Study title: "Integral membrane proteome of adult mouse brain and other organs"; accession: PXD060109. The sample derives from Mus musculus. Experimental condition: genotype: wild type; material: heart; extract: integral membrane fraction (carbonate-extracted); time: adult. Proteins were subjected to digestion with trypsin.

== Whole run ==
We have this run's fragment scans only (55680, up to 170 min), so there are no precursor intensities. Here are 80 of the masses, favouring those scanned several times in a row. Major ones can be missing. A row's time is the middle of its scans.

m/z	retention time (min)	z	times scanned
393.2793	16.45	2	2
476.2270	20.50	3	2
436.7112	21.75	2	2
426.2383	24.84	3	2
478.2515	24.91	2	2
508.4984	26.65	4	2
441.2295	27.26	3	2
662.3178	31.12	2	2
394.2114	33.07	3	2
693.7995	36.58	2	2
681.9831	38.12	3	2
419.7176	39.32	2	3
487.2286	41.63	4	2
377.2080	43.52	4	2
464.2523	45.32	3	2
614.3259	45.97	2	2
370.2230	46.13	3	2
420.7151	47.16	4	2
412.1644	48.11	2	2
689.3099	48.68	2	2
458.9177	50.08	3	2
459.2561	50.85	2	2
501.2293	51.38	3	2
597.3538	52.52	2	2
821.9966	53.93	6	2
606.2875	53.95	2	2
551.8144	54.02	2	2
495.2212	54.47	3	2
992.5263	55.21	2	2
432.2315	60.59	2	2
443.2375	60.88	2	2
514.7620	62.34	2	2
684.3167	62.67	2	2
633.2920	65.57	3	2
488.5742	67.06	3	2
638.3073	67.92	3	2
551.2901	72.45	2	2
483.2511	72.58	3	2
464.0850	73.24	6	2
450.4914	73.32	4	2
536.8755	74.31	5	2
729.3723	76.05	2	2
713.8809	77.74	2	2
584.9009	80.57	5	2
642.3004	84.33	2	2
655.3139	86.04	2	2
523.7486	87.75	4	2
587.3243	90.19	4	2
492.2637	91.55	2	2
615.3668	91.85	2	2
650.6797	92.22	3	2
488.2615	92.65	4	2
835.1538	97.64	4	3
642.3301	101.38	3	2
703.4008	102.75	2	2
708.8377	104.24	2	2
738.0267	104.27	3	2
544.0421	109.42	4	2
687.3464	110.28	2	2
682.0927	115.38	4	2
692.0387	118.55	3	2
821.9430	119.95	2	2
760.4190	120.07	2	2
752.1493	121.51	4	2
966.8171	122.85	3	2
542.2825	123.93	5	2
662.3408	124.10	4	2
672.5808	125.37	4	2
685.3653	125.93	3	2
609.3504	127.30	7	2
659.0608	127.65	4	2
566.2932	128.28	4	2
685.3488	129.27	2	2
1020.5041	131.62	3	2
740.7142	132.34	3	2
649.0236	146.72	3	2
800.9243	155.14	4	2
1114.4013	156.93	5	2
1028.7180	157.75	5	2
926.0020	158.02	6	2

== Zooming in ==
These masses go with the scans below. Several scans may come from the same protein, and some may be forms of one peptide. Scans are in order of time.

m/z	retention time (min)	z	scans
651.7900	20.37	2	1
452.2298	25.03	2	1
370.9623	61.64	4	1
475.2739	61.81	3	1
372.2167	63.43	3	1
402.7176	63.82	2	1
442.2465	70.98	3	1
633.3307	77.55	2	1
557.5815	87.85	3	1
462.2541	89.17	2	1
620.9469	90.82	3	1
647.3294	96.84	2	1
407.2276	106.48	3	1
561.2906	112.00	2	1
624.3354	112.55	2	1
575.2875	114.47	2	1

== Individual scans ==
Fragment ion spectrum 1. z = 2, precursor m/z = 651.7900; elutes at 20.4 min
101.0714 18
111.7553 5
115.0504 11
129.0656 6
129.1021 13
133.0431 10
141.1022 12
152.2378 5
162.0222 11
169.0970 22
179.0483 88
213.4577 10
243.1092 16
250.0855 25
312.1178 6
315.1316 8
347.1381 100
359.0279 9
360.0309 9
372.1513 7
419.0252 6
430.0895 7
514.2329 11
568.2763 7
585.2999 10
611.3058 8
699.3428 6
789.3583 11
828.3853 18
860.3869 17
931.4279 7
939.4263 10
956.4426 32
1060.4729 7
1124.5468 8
Peptide: GGQEAAKGEQPAC[+57.0215]
Conf.: near certain
From: Serine/threonine-protein kinase SBK2 (Sbk2, P0C5K1)
Matched peaks:
- Q immonium, 101.0714
- b2, 115.0504
- C(cam) immonium, 133.0431
- internal-PA-CO, 141.1022
- internal-PA, 169.0970
- y1, 179.0483
- b3, 243.1092
- y2, 250.0855
- internal-GQE, 315.1316
- y3, 347.1381
- b4, 372.1513
- b8, 699.3428
- y7, 789.3583
- b9, 828.3853
- y8, 860.3869
- y9, 931.4279
- b10, 956.4426
- y10, 1060.4729

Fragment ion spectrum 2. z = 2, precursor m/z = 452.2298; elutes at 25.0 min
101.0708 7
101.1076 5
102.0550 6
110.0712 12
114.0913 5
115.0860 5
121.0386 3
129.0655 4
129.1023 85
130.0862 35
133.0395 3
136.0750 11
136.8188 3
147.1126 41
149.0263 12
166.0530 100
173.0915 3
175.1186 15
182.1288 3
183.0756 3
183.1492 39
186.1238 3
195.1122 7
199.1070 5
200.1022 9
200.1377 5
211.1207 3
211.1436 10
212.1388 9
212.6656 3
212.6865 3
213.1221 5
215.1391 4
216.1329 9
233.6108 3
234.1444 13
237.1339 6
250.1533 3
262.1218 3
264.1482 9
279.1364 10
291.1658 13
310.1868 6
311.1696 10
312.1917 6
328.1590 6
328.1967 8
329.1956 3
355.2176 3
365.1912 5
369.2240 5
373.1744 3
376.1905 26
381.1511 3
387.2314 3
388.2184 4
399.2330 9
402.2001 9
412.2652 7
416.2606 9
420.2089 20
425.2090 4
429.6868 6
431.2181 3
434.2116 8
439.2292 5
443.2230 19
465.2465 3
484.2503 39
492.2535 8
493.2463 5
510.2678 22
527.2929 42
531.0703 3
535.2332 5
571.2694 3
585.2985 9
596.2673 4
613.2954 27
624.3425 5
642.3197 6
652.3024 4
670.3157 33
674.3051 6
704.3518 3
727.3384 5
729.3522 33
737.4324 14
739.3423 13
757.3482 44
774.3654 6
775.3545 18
Peptide: [+27.9949]-IARDEGSK
Conf.: very likely
From: ADP/ATP translocase 2 (Slc25a5, P51881)
Matched peaks:
- K immonium, 101.1076
- E immonium, 102.0550
- a1, 114.0913
- y1-H2O, 129.1023
- y1-NH3, 130.0862
- y1, 147.1126
- b2-H2O, 195.1122
- b2, 213.1221
- y2-H2O, 216.1329
- y2, 234.1444
- y3, 291.1658
- b3, 369.2240
- y7-NH3^2+, 373.1744
- y4-H2O, 402.2001
- y4, 420.2089
- parent-H2O^2+, 443.2230
- b4, 484.2503
- y5, 535.2332
- a5, 585.2985
- b5-NH3, 596.2673
- b5, 613.2954
- a6, 642.3197
- b6-H2O, 652.3024
- b6, 670.3157
- y6-NH3, 674.3051
- a7, 729.3522
- b7-H2O, 739.3423
- b7, 757.3482

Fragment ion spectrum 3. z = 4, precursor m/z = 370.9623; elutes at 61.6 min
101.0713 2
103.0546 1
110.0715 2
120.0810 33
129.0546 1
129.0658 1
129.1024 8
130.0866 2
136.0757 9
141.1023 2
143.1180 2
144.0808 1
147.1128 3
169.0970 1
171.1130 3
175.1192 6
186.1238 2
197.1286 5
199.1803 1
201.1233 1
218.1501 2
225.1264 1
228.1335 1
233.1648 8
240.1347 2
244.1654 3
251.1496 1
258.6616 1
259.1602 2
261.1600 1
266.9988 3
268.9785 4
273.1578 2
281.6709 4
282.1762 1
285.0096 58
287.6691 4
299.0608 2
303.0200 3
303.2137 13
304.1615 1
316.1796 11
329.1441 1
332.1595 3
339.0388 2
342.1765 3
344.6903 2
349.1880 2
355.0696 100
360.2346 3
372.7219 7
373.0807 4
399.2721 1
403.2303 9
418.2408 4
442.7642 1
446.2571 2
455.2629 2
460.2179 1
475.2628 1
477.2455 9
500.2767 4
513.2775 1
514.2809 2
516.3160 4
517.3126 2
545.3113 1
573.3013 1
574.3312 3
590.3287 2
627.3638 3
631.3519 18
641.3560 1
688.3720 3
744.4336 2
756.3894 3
Peptide: YK[+57.0215]QIFLGGVDKR
Conf.: toss-up
Competing matches: [+57.0215]-YKQIFLGGVDKR (long shot)
The fragments leave the site open.
From: ADP/ATP translocase 2 (Slc25a5, P51881), if the peptide is right
Matched peaks under the best match:
- Q immonium, 101.0713
- F immonium, 120.0810
- Y immonium, 136.0757
- y1, 175.1192
- internal-LGG, 228.1335
- y4^2+, 259.1602
- y5^2+, 287.6691
- y2, 303.2137
- y6^2+, 316.1796
- internal-GGVD, 329.1441
- b2-NH3, 332.1595
- b2, 349.1880
- y7^2+, 372.7219
- y3, 418.2408
- y8^2+, 446.2571
- b3-NH3, 460.2179
- b3, 477.2455
- y4, 517.3126
- b4-NH3, 573.3013
- y5, 574.3312
- b4, 590.3287
- y6, 631.3519
- y7, 744.4336

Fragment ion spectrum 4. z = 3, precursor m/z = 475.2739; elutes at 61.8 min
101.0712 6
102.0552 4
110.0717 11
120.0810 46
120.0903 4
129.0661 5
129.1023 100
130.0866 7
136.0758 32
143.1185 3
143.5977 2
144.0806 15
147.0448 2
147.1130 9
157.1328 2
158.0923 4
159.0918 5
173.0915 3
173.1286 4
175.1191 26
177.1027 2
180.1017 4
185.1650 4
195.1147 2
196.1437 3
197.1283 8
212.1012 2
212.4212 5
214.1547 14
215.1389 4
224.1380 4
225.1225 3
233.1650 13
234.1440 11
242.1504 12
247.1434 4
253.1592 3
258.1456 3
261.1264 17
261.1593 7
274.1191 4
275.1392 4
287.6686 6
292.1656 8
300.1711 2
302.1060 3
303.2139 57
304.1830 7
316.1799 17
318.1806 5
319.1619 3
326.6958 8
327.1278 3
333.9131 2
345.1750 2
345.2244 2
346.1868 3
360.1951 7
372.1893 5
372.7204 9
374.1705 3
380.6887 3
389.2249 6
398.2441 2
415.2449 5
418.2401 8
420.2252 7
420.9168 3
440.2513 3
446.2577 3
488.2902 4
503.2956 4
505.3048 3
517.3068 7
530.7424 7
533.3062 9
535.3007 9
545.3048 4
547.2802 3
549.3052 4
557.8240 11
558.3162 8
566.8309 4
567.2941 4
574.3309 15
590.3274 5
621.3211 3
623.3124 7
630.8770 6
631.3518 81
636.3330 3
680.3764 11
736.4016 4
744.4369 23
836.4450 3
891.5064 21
Peptide: YKQIFLGGVDKR
Conf.: near certain
From: ADP/ATP translocase 2 (Slc25a5, P51881)
Matched peaks:
- Q immonium, 101.0712
- F immonium, 120.0810
- Y immonium, 136.0758
- y2-NH3^2+, 143.5977
- y1-NH3, 158.0923
- y1, 175.1191
- internal-QI-CO, 214.1547
- internal-IF-CO, 233.1650
- internal-QI, 242.1504
- internal-IF, 261.1593
- b2-NH3, 275.1392
- y5^2+, 287.6686
- b2, 292.1656
- y2, 303.2139
- y6^2+, 316.1799
- internal-FLG, 318.1806
- y7^2+, 372.7204
- y3, 418.2401
- b3, 420.2252
- y11^3+, 420.9168
- y8^2+, 446.2577
- y4, 517.3068
- b4, 533.3062
- y10-H2O^2+, 557.8240
- y10-NH3^2+, 558.3162
- y10^2+, 566.8309
- y5, 574.3309
- y11^2+, 630.8770
- y6, 631.3518
- b5, 680.3764
- y7, 744.4369
- y8, 891.5064

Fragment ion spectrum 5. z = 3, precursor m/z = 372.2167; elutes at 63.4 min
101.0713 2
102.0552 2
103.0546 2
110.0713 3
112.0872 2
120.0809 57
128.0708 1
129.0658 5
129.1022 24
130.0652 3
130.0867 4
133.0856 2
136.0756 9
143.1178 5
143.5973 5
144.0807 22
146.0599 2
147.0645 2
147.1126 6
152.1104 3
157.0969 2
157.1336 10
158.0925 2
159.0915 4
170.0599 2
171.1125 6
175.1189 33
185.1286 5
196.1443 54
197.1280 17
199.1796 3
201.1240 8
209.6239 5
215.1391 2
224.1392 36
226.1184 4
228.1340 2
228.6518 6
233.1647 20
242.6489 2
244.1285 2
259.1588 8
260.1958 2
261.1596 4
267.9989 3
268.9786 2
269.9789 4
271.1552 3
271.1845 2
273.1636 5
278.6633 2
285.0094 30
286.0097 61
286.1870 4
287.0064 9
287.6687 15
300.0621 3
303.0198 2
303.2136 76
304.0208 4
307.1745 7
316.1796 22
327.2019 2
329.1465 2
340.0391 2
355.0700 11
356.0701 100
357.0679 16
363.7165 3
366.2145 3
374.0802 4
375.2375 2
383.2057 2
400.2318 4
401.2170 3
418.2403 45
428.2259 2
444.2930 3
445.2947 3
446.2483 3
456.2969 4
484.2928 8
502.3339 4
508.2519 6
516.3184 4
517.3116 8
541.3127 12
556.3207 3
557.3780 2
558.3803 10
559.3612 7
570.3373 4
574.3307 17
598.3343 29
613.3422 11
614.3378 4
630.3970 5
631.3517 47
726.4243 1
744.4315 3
Peptide: unidentified

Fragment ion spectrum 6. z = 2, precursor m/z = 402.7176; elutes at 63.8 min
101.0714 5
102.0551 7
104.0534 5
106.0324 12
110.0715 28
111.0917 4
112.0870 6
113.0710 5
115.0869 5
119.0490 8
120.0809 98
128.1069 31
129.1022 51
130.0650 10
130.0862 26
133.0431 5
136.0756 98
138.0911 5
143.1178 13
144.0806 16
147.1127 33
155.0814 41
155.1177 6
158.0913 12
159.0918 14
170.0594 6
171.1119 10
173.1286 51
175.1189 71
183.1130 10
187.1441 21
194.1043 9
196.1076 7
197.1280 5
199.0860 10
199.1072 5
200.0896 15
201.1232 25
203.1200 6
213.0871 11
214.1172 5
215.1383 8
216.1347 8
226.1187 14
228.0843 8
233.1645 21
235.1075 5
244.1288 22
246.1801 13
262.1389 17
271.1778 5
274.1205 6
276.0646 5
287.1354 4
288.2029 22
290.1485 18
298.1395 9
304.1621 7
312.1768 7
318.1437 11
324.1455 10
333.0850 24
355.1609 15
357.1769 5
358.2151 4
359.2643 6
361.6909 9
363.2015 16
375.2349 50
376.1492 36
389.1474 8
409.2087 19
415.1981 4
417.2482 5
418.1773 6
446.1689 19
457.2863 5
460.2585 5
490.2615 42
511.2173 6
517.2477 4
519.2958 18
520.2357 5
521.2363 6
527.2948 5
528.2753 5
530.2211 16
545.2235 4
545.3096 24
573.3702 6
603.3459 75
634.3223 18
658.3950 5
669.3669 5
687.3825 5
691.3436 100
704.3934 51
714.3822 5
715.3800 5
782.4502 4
Peptide: LGDC[+57.0215]LVK
Conf.: near certain
From: ADP/ATP translocase 2 (Slc25a5, P51881)
Matched peaks:
- y1-H2O, 129.1022
- y1-NH3, 130.0862
- C(cam) immonium, 133.0431
- a2, 143.1178
- y1, 147.1127
- b2, 171.1119
- y2, 246.1801
- y3, 359.2643
- a4, 418.1773
- b4, 446.1689
- y4, 519.2958
- y5, 634.3223
- y6, 691.3436

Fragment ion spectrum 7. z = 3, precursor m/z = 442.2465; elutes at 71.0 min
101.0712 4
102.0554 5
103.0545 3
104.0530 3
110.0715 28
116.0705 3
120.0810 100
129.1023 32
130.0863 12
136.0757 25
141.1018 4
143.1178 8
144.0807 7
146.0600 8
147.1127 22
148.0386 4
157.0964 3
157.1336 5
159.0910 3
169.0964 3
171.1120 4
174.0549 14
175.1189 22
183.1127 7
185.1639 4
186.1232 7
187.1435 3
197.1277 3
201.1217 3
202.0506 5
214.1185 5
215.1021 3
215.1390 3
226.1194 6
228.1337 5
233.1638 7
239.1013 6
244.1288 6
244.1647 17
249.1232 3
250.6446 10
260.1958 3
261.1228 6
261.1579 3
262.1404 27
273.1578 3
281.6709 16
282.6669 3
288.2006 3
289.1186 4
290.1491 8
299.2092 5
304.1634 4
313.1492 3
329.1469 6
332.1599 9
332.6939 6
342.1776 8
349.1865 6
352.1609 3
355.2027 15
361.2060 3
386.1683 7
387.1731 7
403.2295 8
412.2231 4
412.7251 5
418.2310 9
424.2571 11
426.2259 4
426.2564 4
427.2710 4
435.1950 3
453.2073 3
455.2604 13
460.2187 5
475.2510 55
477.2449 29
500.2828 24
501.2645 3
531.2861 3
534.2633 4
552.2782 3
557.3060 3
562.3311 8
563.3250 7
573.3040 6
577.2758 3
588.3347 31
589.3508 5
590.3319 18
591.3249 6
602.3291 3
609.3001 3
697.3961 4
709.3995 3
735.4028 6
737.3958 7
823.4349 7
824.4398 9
Peptide: YK[+57.0215]QIFLGGVDK
Conf.: toss-up
Competing matches: [+57.0215]-YKQIFLGGVDK (long shot)
The fragments leave the site open.
From: ADP/ATP translocase 2 (Slc25a5, P51881), if the peptide is right
Matched peaks under the best match:
- Q immonium, 101.0712
- F immonium, 120.0810
- y1-H2O, 129.1023
- y1-NH3, 130.0863
- Y immonium, 136.0757
- internal-LG-CO, 143.1178
- y1, 147.1127
- internal-GV, 157.0964
- internal-LG, 171.1120
- internal-GGV, 214.1185
- internal-VD, 215.1021
- internal-LGG, 228.1337
- internal-IF-CO, 233.1638
- y2-H2O, 244.1288
- internal-IF, 261.1579
- y2, 262.1404
- internal-GGVD, 329.1469
- b2-NH3, 332.1599
- b2, 349.1865
- y3, 361.2060
- y4, 418.2310
- b3-NH3, 460.2187
- y5, 475.2510
- b3, 477.2449
- a4, 562.3311
- b4-NH3, 573.3040
- y6, 588.3347
- b4, 590.3319
- a5, 709.3995
- y7, 735.4028
- b5, 737.3958

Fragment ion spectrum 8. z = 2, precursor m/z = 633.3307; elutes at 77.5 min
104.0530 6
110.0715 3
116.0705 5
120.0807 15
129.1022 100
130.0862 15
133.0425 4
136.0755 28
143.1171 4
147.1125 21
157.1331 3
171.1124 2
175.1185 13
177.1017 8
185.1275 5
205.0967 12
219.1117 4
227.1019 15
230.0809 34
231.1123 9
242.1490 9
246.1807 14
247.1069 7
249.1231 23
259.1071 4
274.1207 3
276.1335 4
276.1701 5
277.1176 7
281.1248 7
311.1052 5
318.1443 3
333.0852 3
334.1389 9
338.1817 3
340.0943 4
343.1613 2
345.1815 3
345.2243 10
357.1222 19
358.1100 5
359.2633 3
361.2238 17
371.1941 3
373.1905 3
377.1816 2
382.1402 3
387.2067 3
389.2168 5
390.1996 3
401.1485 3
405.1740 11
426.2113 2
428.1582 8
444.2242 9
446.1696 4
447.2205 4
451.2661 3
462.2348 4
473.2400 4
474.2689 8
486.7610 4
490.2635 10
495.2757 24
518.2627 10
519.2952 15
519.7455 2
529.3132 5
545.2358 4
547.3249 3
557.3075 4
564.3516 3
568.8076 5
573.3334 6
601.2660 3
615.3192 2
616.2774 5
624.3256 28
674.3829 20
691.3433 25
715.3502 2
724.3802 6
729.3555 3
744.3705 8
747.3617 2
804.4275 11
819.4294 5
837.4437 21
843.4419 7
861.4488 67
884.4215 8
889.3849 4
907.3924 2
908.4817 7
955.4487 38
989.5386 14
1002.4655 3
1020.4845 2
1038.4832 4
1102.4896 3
Compared with scan 6, the neutral mass is about 461.23 Da heavier. The peaks in common include scan 6's y1, y2, y3, y4 and y6. Shifted by that mass: that scan's b4 to 907.3924 (b8 here).
Peptide: EFKGLGDC[+57.0215]LVK
Conf.: near certain
From: ADP/ATP translocase 2 (Slc25a5, P51881)
Matched peaks:
- F immonium, 120.0807
- y1-H2O, 129.1022
- y1-NH3, 130.0862
- C(cam) immonium, 133.0425
- y1, 147.1125
- y2, 246.1807
- a2, 249.1231
- b2-H2O, 259.1071
- b2, 277.1176
- internal-GDC[+57.0215], 333.0852
- internal-GLGD, 343.1613
- y3, 359.2633
- internal-C[+57.0215]LV, 373.1905
- b4-H2O, 444.2242
- internal-LGDC[+57.0215], 446.1696
- b4, 462.2348
- y9-NH3^2+, 486.7610
- y9^2+, 495.2757
- y4, 519.2952
- b5-H2O, 557.3075
- y10^2+, 568.8076
- parent-H2O^2+, 624.3256
- y6, 691.3433
- b7-H2O, 729.3555
- b7, 747.3617
- y7, 804.4275
- y8-H2O, 843.4419
- y8, 861.4488
- b8-H2O, 889.3849
- b8, 907.3924
- y9, 989.5386
- b9-H2O, 1002.4655
- b9, 1020.4845
Another precursor seems to contribute: YM[+15.9949]AC[+57.0215]C[+57.0215]LLYR, charge 2, m/z 633.28; its peaks: y1 175.1185, b2 311.1052, y2 338.1817, b3 382.1402, y3 451.2661, y4 564.3516, y5 724.3802, y7 955.4487

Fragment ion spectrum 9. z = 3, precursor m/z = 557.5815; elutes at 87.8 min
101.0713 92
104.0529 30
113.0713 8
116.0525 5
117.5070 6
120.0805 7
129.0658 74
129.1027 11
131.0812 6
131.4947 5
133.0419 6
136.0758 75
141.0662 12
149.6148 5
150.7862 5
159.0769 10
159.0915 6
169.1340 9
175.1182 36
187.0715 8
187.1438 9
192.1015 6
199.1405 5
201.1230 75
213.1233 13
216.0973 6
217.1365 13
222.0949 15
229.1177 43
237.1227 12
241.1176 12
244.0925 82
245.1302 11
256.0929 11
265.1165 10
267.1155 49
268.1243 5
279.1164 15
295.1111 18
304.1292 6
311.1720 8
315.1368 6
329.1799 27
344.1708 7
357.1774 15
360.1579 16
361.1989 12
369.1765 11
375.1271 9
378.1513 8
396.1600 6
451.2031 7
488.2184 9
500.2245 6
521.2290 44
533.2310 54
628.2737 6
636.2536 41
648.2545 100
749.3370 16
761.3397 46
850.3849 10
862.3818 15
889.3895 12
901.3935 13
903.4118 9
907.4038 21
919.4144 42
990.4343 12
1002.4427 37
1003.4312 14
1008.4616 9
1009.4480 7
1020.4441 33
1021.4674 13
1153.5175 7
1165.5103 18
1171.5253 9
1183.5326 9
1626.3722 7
Peptide: GTD[-18.0106]IMYTGTLDC[+57.0215]WR
Conf.: likely
Competing matches: GT[-18.0106]DIMYTGTLDC[+57.0215]WR (long shot); GTDIMYT[-18.0106]GTLDC[+57.0215]WR (long shot)
The fragments leave the site open.
From: ADP/ATP translocase 2 (Slc25a5, P51881)
Matched peaks under the best match:
- M immonium, 104.0529
- a2, 131.0812
- C(cam) immonium, 133.0419
- Y immonium, 136.0758
- b2-H2O, 141.0662
- b2, 159.0769
- W immonium, 159.0915
- y1, 175.1182
- b3, 256.0929
- y2-NH3, 344.1708
- y2, 361.1989
- b4, 369.1765
- internal-MYT-H2O, 378.1513
- internal-MYT, 396.1600
- b5, 500.2245
- y3, 521.2290
- y4, 636.2536
- y5, 749.3370
- y6, 850.3849
- y7-H2O, 889.3895
- y7, 907.4038
- y8-H2O, 990.4343
- y8, 1008.4616
- y9-H2O, 1153.5175
- y9, 1171.5253

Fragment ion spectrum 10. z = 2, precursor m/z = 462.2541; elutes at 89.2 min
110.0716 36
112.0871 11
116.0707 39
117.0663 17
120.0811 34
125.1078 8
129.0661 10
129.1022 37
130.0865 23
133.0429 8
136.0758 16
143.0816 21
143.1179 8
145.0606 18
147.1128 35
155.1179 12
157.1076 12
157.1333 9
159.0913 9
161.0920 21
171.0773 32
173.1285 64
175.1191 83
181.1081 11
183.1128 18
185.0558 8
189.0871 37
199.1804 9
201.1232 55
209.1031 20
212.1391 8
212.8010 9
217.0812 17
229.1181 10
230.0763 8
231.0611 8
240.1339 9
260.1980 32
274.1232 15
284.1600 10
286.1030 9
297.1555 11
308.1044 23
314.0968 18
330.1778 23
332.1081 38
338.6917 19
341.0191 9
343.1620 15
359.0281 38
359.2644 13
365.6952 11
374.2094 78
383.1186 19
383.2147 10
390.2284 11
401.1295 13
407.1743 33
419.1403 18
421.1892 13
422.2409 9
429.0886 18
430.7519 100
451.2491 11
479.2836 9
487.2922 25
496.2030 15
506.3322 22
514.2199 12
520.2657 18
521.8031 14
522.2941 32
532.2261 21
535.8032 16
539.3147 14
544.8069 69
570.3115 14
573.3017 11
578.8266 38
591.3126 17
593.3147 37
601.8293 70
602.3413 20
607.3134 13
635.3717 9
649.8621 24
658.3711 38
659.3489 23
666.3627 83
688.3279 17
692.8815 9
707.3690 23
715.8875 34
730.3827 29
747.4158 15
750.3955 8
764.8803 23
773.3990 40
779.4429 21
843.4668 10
Peptide: GSLC[+57.0215]FVLK
Conf.: very likely
From: Isoform Mu7 of Ankyrin-1 (Ank1, Q02357-7)
Matched peaks:
- a2, 117.0663
- F immonium, 120.0811
- y1-H2O, 129.1022
- y1-NH3, 130.0865
- C(cam) immonium, 133.0429
- b2, 145.0606
- y1, 147.1128
- b3-H2O, 240.1339
- y2, 260.1980
- y3, 359.2644
- y6^2+, 390.2284
- y4, 506.3322
- y5, 666.3627
- y6, 779.4429

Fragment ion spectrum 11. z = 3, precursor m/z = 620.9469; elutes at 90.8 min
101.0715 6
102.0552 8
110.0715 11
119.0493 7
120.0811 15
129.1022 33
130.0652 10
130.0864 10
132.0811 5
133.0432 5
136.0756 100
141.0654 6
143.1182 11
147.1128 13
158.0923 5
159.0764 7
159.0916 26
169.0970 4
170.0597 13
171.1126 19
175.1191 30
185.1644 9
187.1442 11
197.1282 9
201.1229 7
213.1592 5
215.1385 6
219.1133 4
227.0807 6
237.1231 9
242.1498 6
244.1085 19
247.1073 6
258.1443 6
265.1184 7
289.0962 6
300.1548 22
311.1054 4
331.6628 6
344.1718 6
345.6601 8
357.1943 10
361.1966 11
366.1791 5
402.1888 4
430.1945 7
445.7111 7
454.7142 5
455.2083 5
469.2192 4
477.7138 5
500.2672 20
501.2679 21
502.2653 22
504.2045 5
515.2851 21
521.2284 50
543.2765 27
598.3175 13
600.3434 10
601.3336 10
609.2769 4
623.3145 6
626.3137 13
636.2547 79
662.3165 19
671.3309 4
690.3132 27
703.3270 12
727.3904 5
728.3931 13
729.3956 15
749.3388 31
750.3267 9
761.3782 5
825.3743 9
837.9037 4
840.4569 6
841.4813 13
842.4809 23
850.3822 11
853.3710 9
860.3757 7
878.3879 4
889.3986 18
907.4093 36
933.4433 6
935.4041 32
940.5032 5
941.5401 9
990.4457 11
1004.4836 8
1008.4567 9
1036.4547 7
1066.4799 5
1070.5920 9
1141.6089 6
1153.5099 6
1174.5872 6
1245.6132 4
Peptide: KGT[+27.9949]DIM[+15.9949]YTGTLDC[+57.0215]WR
Conf.: likely
Competing matches: [+27.9949]-KGTDIM[+15.9949]YTGTLDC[+57.0215]WR (long shot)
The fragments leave the site open.
From: ADP/ATP translocase 2 (Slc25a5, P51881)
Matched peaks under the best match:
- C(cam) immonium, 133.0432
- Y immonium, 136.0756
- internal-TG-H2O, 141.0654
- y1-NH3, 158.0923
- internal-TG, 159.0764
- W immonium, 159.0916
- b2-NH3, 169.0970
- y1, 175.1191
- internal-TL-CO, 187.1442
- internal-TL-H2O, 197.1282
- internal-TL, 215.1385
- internal-YT-CO, 237.1231
- internal-YT-H2O, 247.1073
- internal-YT, 265.1184
- internal-M[+15.9949]Y, 311.1054
- y2-NH3, 344.1718
- b6^2+, 345.6601
- y2, 361.1966
- b4, 430.1945
- b8^2+, 477.7138
- y3-NH3, 504.2045
- a5, 515.2851
- y3, 521.2284
- b5, 543.2765
- b6-CH4SO, 626.3137
- y4, 636.2547
- a6, 662.3165
- b6, 690.3132
- y5, 749.3388
- a7, 825.3743
- y6, 850.3822
- b7, 853.3710
- y7-H2O, 889.3986
- y7, 907.4093
- y8-H2O, 990.4457
- y8, 1008.4567
- y9-H2O, 1153.5099

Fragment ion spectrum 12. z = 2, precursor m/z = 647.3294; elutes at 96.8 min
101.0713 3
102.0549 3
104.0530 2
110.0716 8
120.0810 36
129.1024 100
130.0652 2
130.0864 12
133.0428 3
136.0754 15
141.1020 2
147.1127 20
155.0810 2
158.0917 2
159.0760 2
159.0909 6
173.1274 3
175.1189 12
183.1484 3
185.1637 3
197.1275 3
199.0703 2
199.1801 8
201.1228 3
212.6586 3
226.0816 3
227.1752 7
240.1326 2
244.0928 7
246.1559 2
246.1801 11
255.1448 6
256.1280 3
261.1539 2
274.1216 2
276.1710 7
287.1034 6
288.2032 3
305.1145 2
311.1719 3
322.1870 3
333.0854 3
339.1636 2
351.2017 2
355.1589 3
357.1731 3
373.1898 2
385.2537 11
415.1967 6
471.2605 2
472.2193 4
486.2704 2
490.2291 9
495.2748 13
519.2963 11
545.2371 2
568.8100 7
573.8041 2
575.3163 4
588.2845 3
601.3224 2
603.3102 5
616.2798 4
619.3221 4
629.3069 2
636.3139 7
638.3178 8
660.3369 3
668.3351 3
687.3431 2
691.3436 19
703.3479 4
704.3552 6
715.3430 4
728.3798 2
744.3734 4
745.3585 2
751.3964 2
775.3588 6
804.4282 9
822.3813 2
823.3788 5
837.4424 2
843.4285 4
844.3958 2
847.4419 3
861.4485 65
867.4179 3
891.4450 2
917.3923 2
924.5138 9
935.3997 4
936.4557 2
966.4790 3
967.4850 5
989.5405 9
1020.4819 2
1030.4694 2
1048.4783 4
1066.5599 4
Against scan 8, the neutral mass is about 28.00 Da heavier. Recurring here: scan 8's y2, y4, y6, y7, y8, y9, y9^2+ and y10^2+. Shifted by that mass: that scan's b2 to 305.1145, b4 to 490.2291, b7 to 775.3588, b8 to 935.3997, b9 to 1048.4783.
Peptide: [+27.9949]-EFKGLGDC[+57.0215]LVK
Conf.: very likely
From: ADP/ATP translocase 2 (Slc25a5, P51881)
Matched peaks:
- E immonium, 102.0549
- F immonium, 120.0810
- y1-H2O, 129.1024
- y1-NH3, 130.0864
- C(cam) immonium, 133.0428
- y1, 147.1127
- y2, 246.1801
- internal-C[+57.0215]L, 274.1216
- internal-FK, 276.1710
- b2-H2O, 287.1034
- b2, 305.1145
- internal-GDC[+57.0215], 333.0854
- internal-C[+57.0215]LV, 373.1898
- b3-H2O, 415.1967
- b4-H2O, 472.2193
- y9-H2O^2+, 486.2704
- b4, 490.2291
- y9^2+, 495.2748
- y4, 519.2963
- y10^2+, 568.8100
- a5, 575.3163
- b5, 603.3102
- parent-H2O^2+, 638.3178
- b6, 660.3369
- y6, 691.3436
- b7, 775.3588
- y7, 804.4282
- y8-H2O, 843.4285
- y8, 861.4485
- b8-H2O, 917.3923
- b8, 935.3997
- y9, 989.5405
- a9, 1020.4819
- b9-H2O, 1030.4694
- b9, 1048.4783

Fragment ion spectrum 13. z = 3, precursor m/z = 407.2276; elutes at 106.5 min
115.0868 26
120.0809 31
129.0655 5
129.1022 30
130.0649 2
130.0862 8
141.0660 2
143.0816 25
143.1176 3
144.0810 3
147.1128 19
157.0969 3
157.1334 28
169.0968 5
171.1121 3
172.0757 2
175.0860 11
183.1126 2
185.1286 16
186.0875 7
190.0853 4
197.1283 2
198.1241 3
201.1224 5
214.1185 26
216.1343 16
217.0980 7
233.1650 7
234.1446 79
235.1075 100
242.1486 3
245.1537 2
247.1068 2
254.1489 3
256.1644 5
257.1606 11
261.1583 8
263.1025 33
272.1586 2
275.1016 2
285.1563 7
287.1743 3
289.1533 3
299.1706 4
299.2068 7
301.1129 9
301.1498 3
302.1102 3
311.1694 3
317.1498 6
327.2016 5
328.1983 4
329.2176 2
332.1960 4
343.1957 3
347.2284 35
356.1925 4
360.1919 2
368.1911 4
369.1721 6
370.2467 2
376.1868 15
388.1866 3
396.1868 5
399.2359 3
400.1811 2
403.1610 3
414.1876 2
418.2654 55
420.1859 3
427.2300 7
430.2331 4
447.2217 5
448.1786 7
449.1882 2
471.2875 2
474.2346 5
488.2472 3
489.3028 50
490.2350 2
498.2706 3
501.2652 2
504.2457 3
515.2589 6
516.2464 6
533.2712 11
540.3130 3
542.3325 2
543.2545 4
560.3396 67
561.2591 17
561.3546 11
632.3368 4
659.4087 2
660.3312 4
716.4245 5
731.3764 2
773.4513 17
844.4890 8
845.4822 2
Peptide: DFLAGGVAAAISK
Conf.: near certain
From: ADP/ATP translocase 2 (Slc25a5, P51881)
Matched peaks:
- internal-AA-CO, 115.0868
- F immonium, 120.0809
- internal-AG, 129.0655
- y1-H2O, 129.1022
- y1-NH3, 130.0862
- internal-AA, 143.0816
- internal-VA-CO, 143.1176
- y1, 147.1128
- internal-GV, 157.0969
- internal-LA-CO, 157.1334
- internal-VA, 171.1121
- internal-LA, 185.1286
- internal-AGG, 186.0875
- y4-NH3^2+, 201.1224
- internal-GGV, 214.1185
- y2-H2O, 216.1343
- internal-FL-CO, 233.1650
- y2, 234.1446
- a2, 235.1075
- internal-LAG, 242.1486
- y5^2+, 245.1537
- internal-AAI, 256.1644
- internal-FL, 261.1583
- b2, 263.1025
- y6-NH3^2+, 272.1586
- internal-AGGV, 285.1563
- internal-LAGG, 299.1706
- internal-AAAI, 327.2016
- y3-H2O, 329.2176
- internal-FLA, 332.1960
- internal-AAIS, 343.1957
- y3, 347.2284
- b3, 376.1868
- y4, 418.2654
- b4, 447.2217
- y5-H2O, 471.2875
- y5, 489.3028
- b5, 504.2457
- y6-H2O, 542.3325
- b6-H2O, 543.2545
- y6, 560.3396
- a7, 632.3368
- y7, 659.4087
- b7, 660.3312
- y8, 716.4245
- b8, 731.3764
- y9, 773.4513
- y10, 844.4890

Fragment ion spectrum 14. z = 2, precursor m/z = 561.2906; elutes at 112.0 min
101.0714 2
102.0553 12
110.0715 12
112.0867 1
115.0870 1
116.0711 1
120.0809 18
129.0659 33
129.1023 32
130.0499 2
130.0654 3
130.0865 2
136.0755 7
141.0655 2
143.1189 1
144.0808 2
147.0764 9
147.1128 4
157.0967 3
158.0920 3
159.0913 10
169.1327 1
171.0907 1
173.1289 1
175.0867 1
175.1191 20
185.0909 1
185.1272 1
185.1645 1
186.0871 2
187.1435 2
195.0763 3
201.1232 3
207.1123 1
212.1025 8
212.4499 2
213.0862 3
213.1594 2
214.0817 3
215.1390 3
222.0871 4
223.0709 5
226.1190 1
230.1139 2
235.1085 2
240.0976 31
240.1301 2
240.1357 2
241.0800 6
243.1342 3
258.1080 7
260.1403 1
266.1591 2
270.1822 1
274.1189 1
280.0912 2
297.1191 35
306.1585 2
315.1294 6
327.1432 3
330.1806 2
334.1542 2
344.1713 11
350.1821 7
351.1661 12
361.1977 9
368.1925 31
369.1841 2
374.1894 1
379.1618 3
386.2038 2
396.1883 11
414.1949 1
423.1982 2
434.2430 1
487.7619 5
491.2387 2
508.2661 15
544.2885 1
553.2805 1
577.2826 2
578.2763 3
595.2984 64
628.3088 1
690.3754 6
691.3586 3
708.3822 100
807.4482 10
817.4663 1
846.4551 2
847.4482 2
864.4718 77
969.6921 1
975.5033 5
Peptide: EQGVLSFWR
Conf.: near certain
From: ADP/ATP translocase 2 (Slc25a5, P51881)
Matched peaks:
- Q immonium, 101.0714
- a1, 102.0553
- R-NH3 immonium, 112.0867
- F immonium, 120.0809
- internal-GV-CO, 129.1023
- internal-GV, 157.0967
- y1-NH3, 158.0920
- W immonium, 159.0913
- internal-LS-CO, 173.1289
- y1, 175.1191
- internal-VL-CO, 185.1645
- internal-QG, 186.0871
- internal-LS, 201.1232
- internal-SF-CO, 207.1123
- internal-VL, 213.1594
- a2, 230.1139
- internal-SF, 235.1085
- b2-H2O, 240.0976
- b2-NH3, 241.0800
- b2, 258.1080
- internal-GVL, 270.1822
- b3-H2O, 297.1191
- internal-FW-CO, 306.1585
- b3, 315.1294
- internal-FW, 334.1542
- y2-NH3, 344.1713
- y2, 361.1977
- a4, 386.2038
- b4-H2O, 396.1883
- b4, 414.1949
- y8-H2O^2+, 487.7619
- y3-NH3, 491.2387
- y3, 508.2661
- y4-H2O, 577.2826
- y4-NH3, 578.2763
- y4, 595.2984
- y5-H2O, 690.3754
- y5-NH3, 691.3586
- y5, 708.3822
- y6, 807.4482
- y7-H2O, 846.4551
- y7-NH3, 847.4482
- y7, 864.4718
- y8-NH3, 975.5033

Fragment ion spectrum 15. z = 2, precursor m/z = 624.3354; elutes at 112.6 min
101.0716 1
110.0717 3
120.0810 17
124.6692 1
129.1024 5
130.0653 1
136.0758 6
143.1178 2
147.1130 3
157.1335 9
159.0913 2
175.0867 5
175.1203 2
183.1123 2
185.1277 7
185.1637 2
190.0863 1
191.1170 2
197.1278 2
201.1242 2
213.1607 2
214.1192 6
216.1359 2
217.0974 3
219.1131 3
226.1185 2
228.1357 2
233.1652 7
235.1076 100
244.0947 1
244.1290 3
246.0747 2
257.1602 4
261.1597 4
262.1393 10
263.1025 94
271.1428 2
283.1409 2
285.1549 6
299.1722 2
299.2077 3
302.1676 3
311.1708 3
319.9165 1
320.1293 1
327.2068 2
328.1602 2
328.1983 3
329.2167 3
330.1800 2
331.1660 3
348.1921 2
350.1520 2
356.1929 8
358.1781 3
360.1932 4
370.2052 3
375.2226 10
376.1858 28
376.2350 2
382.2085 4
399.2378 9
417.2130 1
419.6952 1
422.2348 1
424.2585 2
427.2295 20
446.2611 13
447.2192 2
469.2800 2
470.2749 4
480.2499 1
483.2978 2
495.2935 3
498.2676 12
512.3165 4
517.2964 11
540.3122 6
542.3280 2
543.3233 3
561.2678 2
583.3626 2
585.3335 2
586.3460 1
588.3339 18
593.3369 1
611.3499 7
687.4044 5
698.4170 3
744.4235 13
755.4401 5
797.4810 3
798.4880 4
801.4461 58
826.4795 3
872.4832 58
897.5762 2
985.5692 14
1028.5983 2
Against scan 13, this peptide measures about 28.00 Da heavier. Shared peaks include scan 13's b2, b3, b4 and y1. Moved by the same mass: scan 13's y2 to 262.1393, y3 to 375.2226, y4 to 446.2611, y5 to 517.2964, y6 to 588.3339.
Peptide: DFLAGGVAAAIS[+27.9949]K
Conf.: very likely
From: ADP/ATP translocase 2 (Slc25a5, P51881)
Matched peaks:
- F immonium, 120.0810
- y1-H2O, 129.1024
- y1, 147.1130
- internal-LA-CO, 157.1335
- internal-LA, 185.1277
- internal-GGV, 214.1192
- internal-GVA, 228.1357
- internal-FL-CO, 233.1652
- a2, 235.1076
- y2-H2O, 244.1290
- internal-FL, 261.1597
- y2, 262.1393
- b2, 263.1025
- internal-AGGV, 285.1549
- internal-LAGG, 299.1722
- a3, 348.1921
- b3-H2O, 358.1781
- y3, 375.2226
- b3, 376.1858
- y4, 446.2611
- b4, 447.2192
- y5, 517.2964
- b6, 561.2678
- y6, 588.3339
- y7, 687.4044
- y8, 744.4235
- y9, 801.4461
- y10, 872.4832
- y11, 985.5692

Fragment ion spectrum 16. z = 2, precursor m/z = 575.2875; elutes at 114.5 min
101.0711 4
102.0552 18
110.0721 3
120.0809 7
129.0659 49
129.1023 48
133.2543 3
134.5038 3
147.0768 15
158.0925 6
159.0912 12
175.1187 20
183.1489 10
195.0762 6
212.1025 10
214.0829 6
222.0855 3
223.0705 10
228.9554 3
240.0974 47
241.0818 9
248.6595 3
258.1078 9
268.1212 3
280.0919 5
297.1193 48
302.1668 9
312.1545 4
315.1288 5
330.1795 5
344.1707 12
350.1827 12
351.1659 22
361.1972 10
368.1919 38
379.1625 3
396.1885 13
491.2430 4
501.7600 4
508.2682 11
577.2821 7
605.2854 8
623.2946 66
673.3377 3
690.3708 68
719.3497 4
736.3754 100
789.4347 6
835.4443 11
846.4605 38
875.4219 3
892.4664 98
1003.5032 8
Against scan 14, this peptide measures about 27.99 Da heavier. Shared peaks include scan 14's b2, b3, y1, y2 and y3. Moved by the same mass: scan 14's y4 to 623.2946, y5 to 736.3754, y6 to 835.4443, y7 to 892.4664.
Peptide: EQGVLS[+27.9949]FWR
Conf.: very likely
From: ADP/ATP translocase 2 (Slc25a5, P51881)
Matched peaks:
- Q immonium, 101.0711
- a1, 102.0552
- F immonium, 120.0809
- y1-NH3, 158.0925
- W immonium, 159.0912
- y1, 175.1187
- b2-H2O, 240.0974
- b2-NH3, 241.0818
- b2, 258.1078
- b3-H2O, 297.1193
- b3, 315.1288
- y2-NH3, 344.1707
- y2, 361.1972
- b4-H2O, 396.1885
- y3-NH3, 491.2430
- y8-H2O^2+, 501.7600
- y3, 508.2682
- y4-H2O, 605.2854
- y4, 623.2946
- y5-NH3, 719.3497
- y5, 736.3754
- y6, 835.4443
- y7, 892.4664
- y8-NH3, 1003.5032

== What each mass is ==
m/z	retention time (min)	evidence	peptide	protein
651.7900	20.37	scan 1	GGQEAAKGEQPAC[+57.0215]	Sbk2
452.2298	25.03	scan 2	[+27.9949]-IARDEGSK	Slc25a5
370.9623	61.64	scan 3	YK[+57.0215]QIFLGGVDKR (uncertain)	Slc25a5, if the peptide is right
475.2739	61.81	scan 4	YKQIFLGGVDKR	Slc25a5
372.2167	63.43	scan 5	not assigned	-
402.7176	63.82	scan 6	LGDC[+57.0215]LVK	Slc25a5
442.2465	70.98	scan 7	YK[+57.0215]QIFLGGVDK (uncertain)	Slc25a5, if the peptide is right
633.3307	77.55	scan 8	EFKGLGDC[+57.0215]LVK	Slc25a5
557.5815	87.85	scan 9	GTD[-18.0106]IMYTGTLDC[+57.0215]WR (site uncertain)	Slc25a5
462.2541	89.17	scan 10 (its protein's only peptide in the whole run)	GSLC[+57.0215]FVLK	Ank1 (rests on one peptide)
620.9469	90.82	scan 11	KGT[+27.9949]DIM[+15.9949]YTGTLDC[+57.0215]WR (site uncertain)	Slc25a5
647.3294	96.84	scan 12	[+27.9949]-EFKGLGDC[+57.0215]LVK	Slc25a5
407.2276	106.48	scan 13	DFLAGGVAAAISK	Slc25a5
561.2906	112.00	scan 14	EQGVLSFWR	Slc25a5
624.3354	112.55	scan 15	DFLAGGVAAAIS[+27.9949]K	Slc25a5
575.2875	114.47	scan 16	EQGVLS[+27.9949]FWR	Slc25a5

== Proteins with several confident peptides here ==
- Scans 2, 4, 6, 8, 9, 11, 12, 13, 14, 15 and 16: 8 peptides of ADP/ATP translocase 2 (Slc25a5, P51881). These scans cover residues 11-23, 64-72, 95-106, 153-163, 245-259 and 261-268 of its 298 residues. Scans 3 and 7 may belong here too.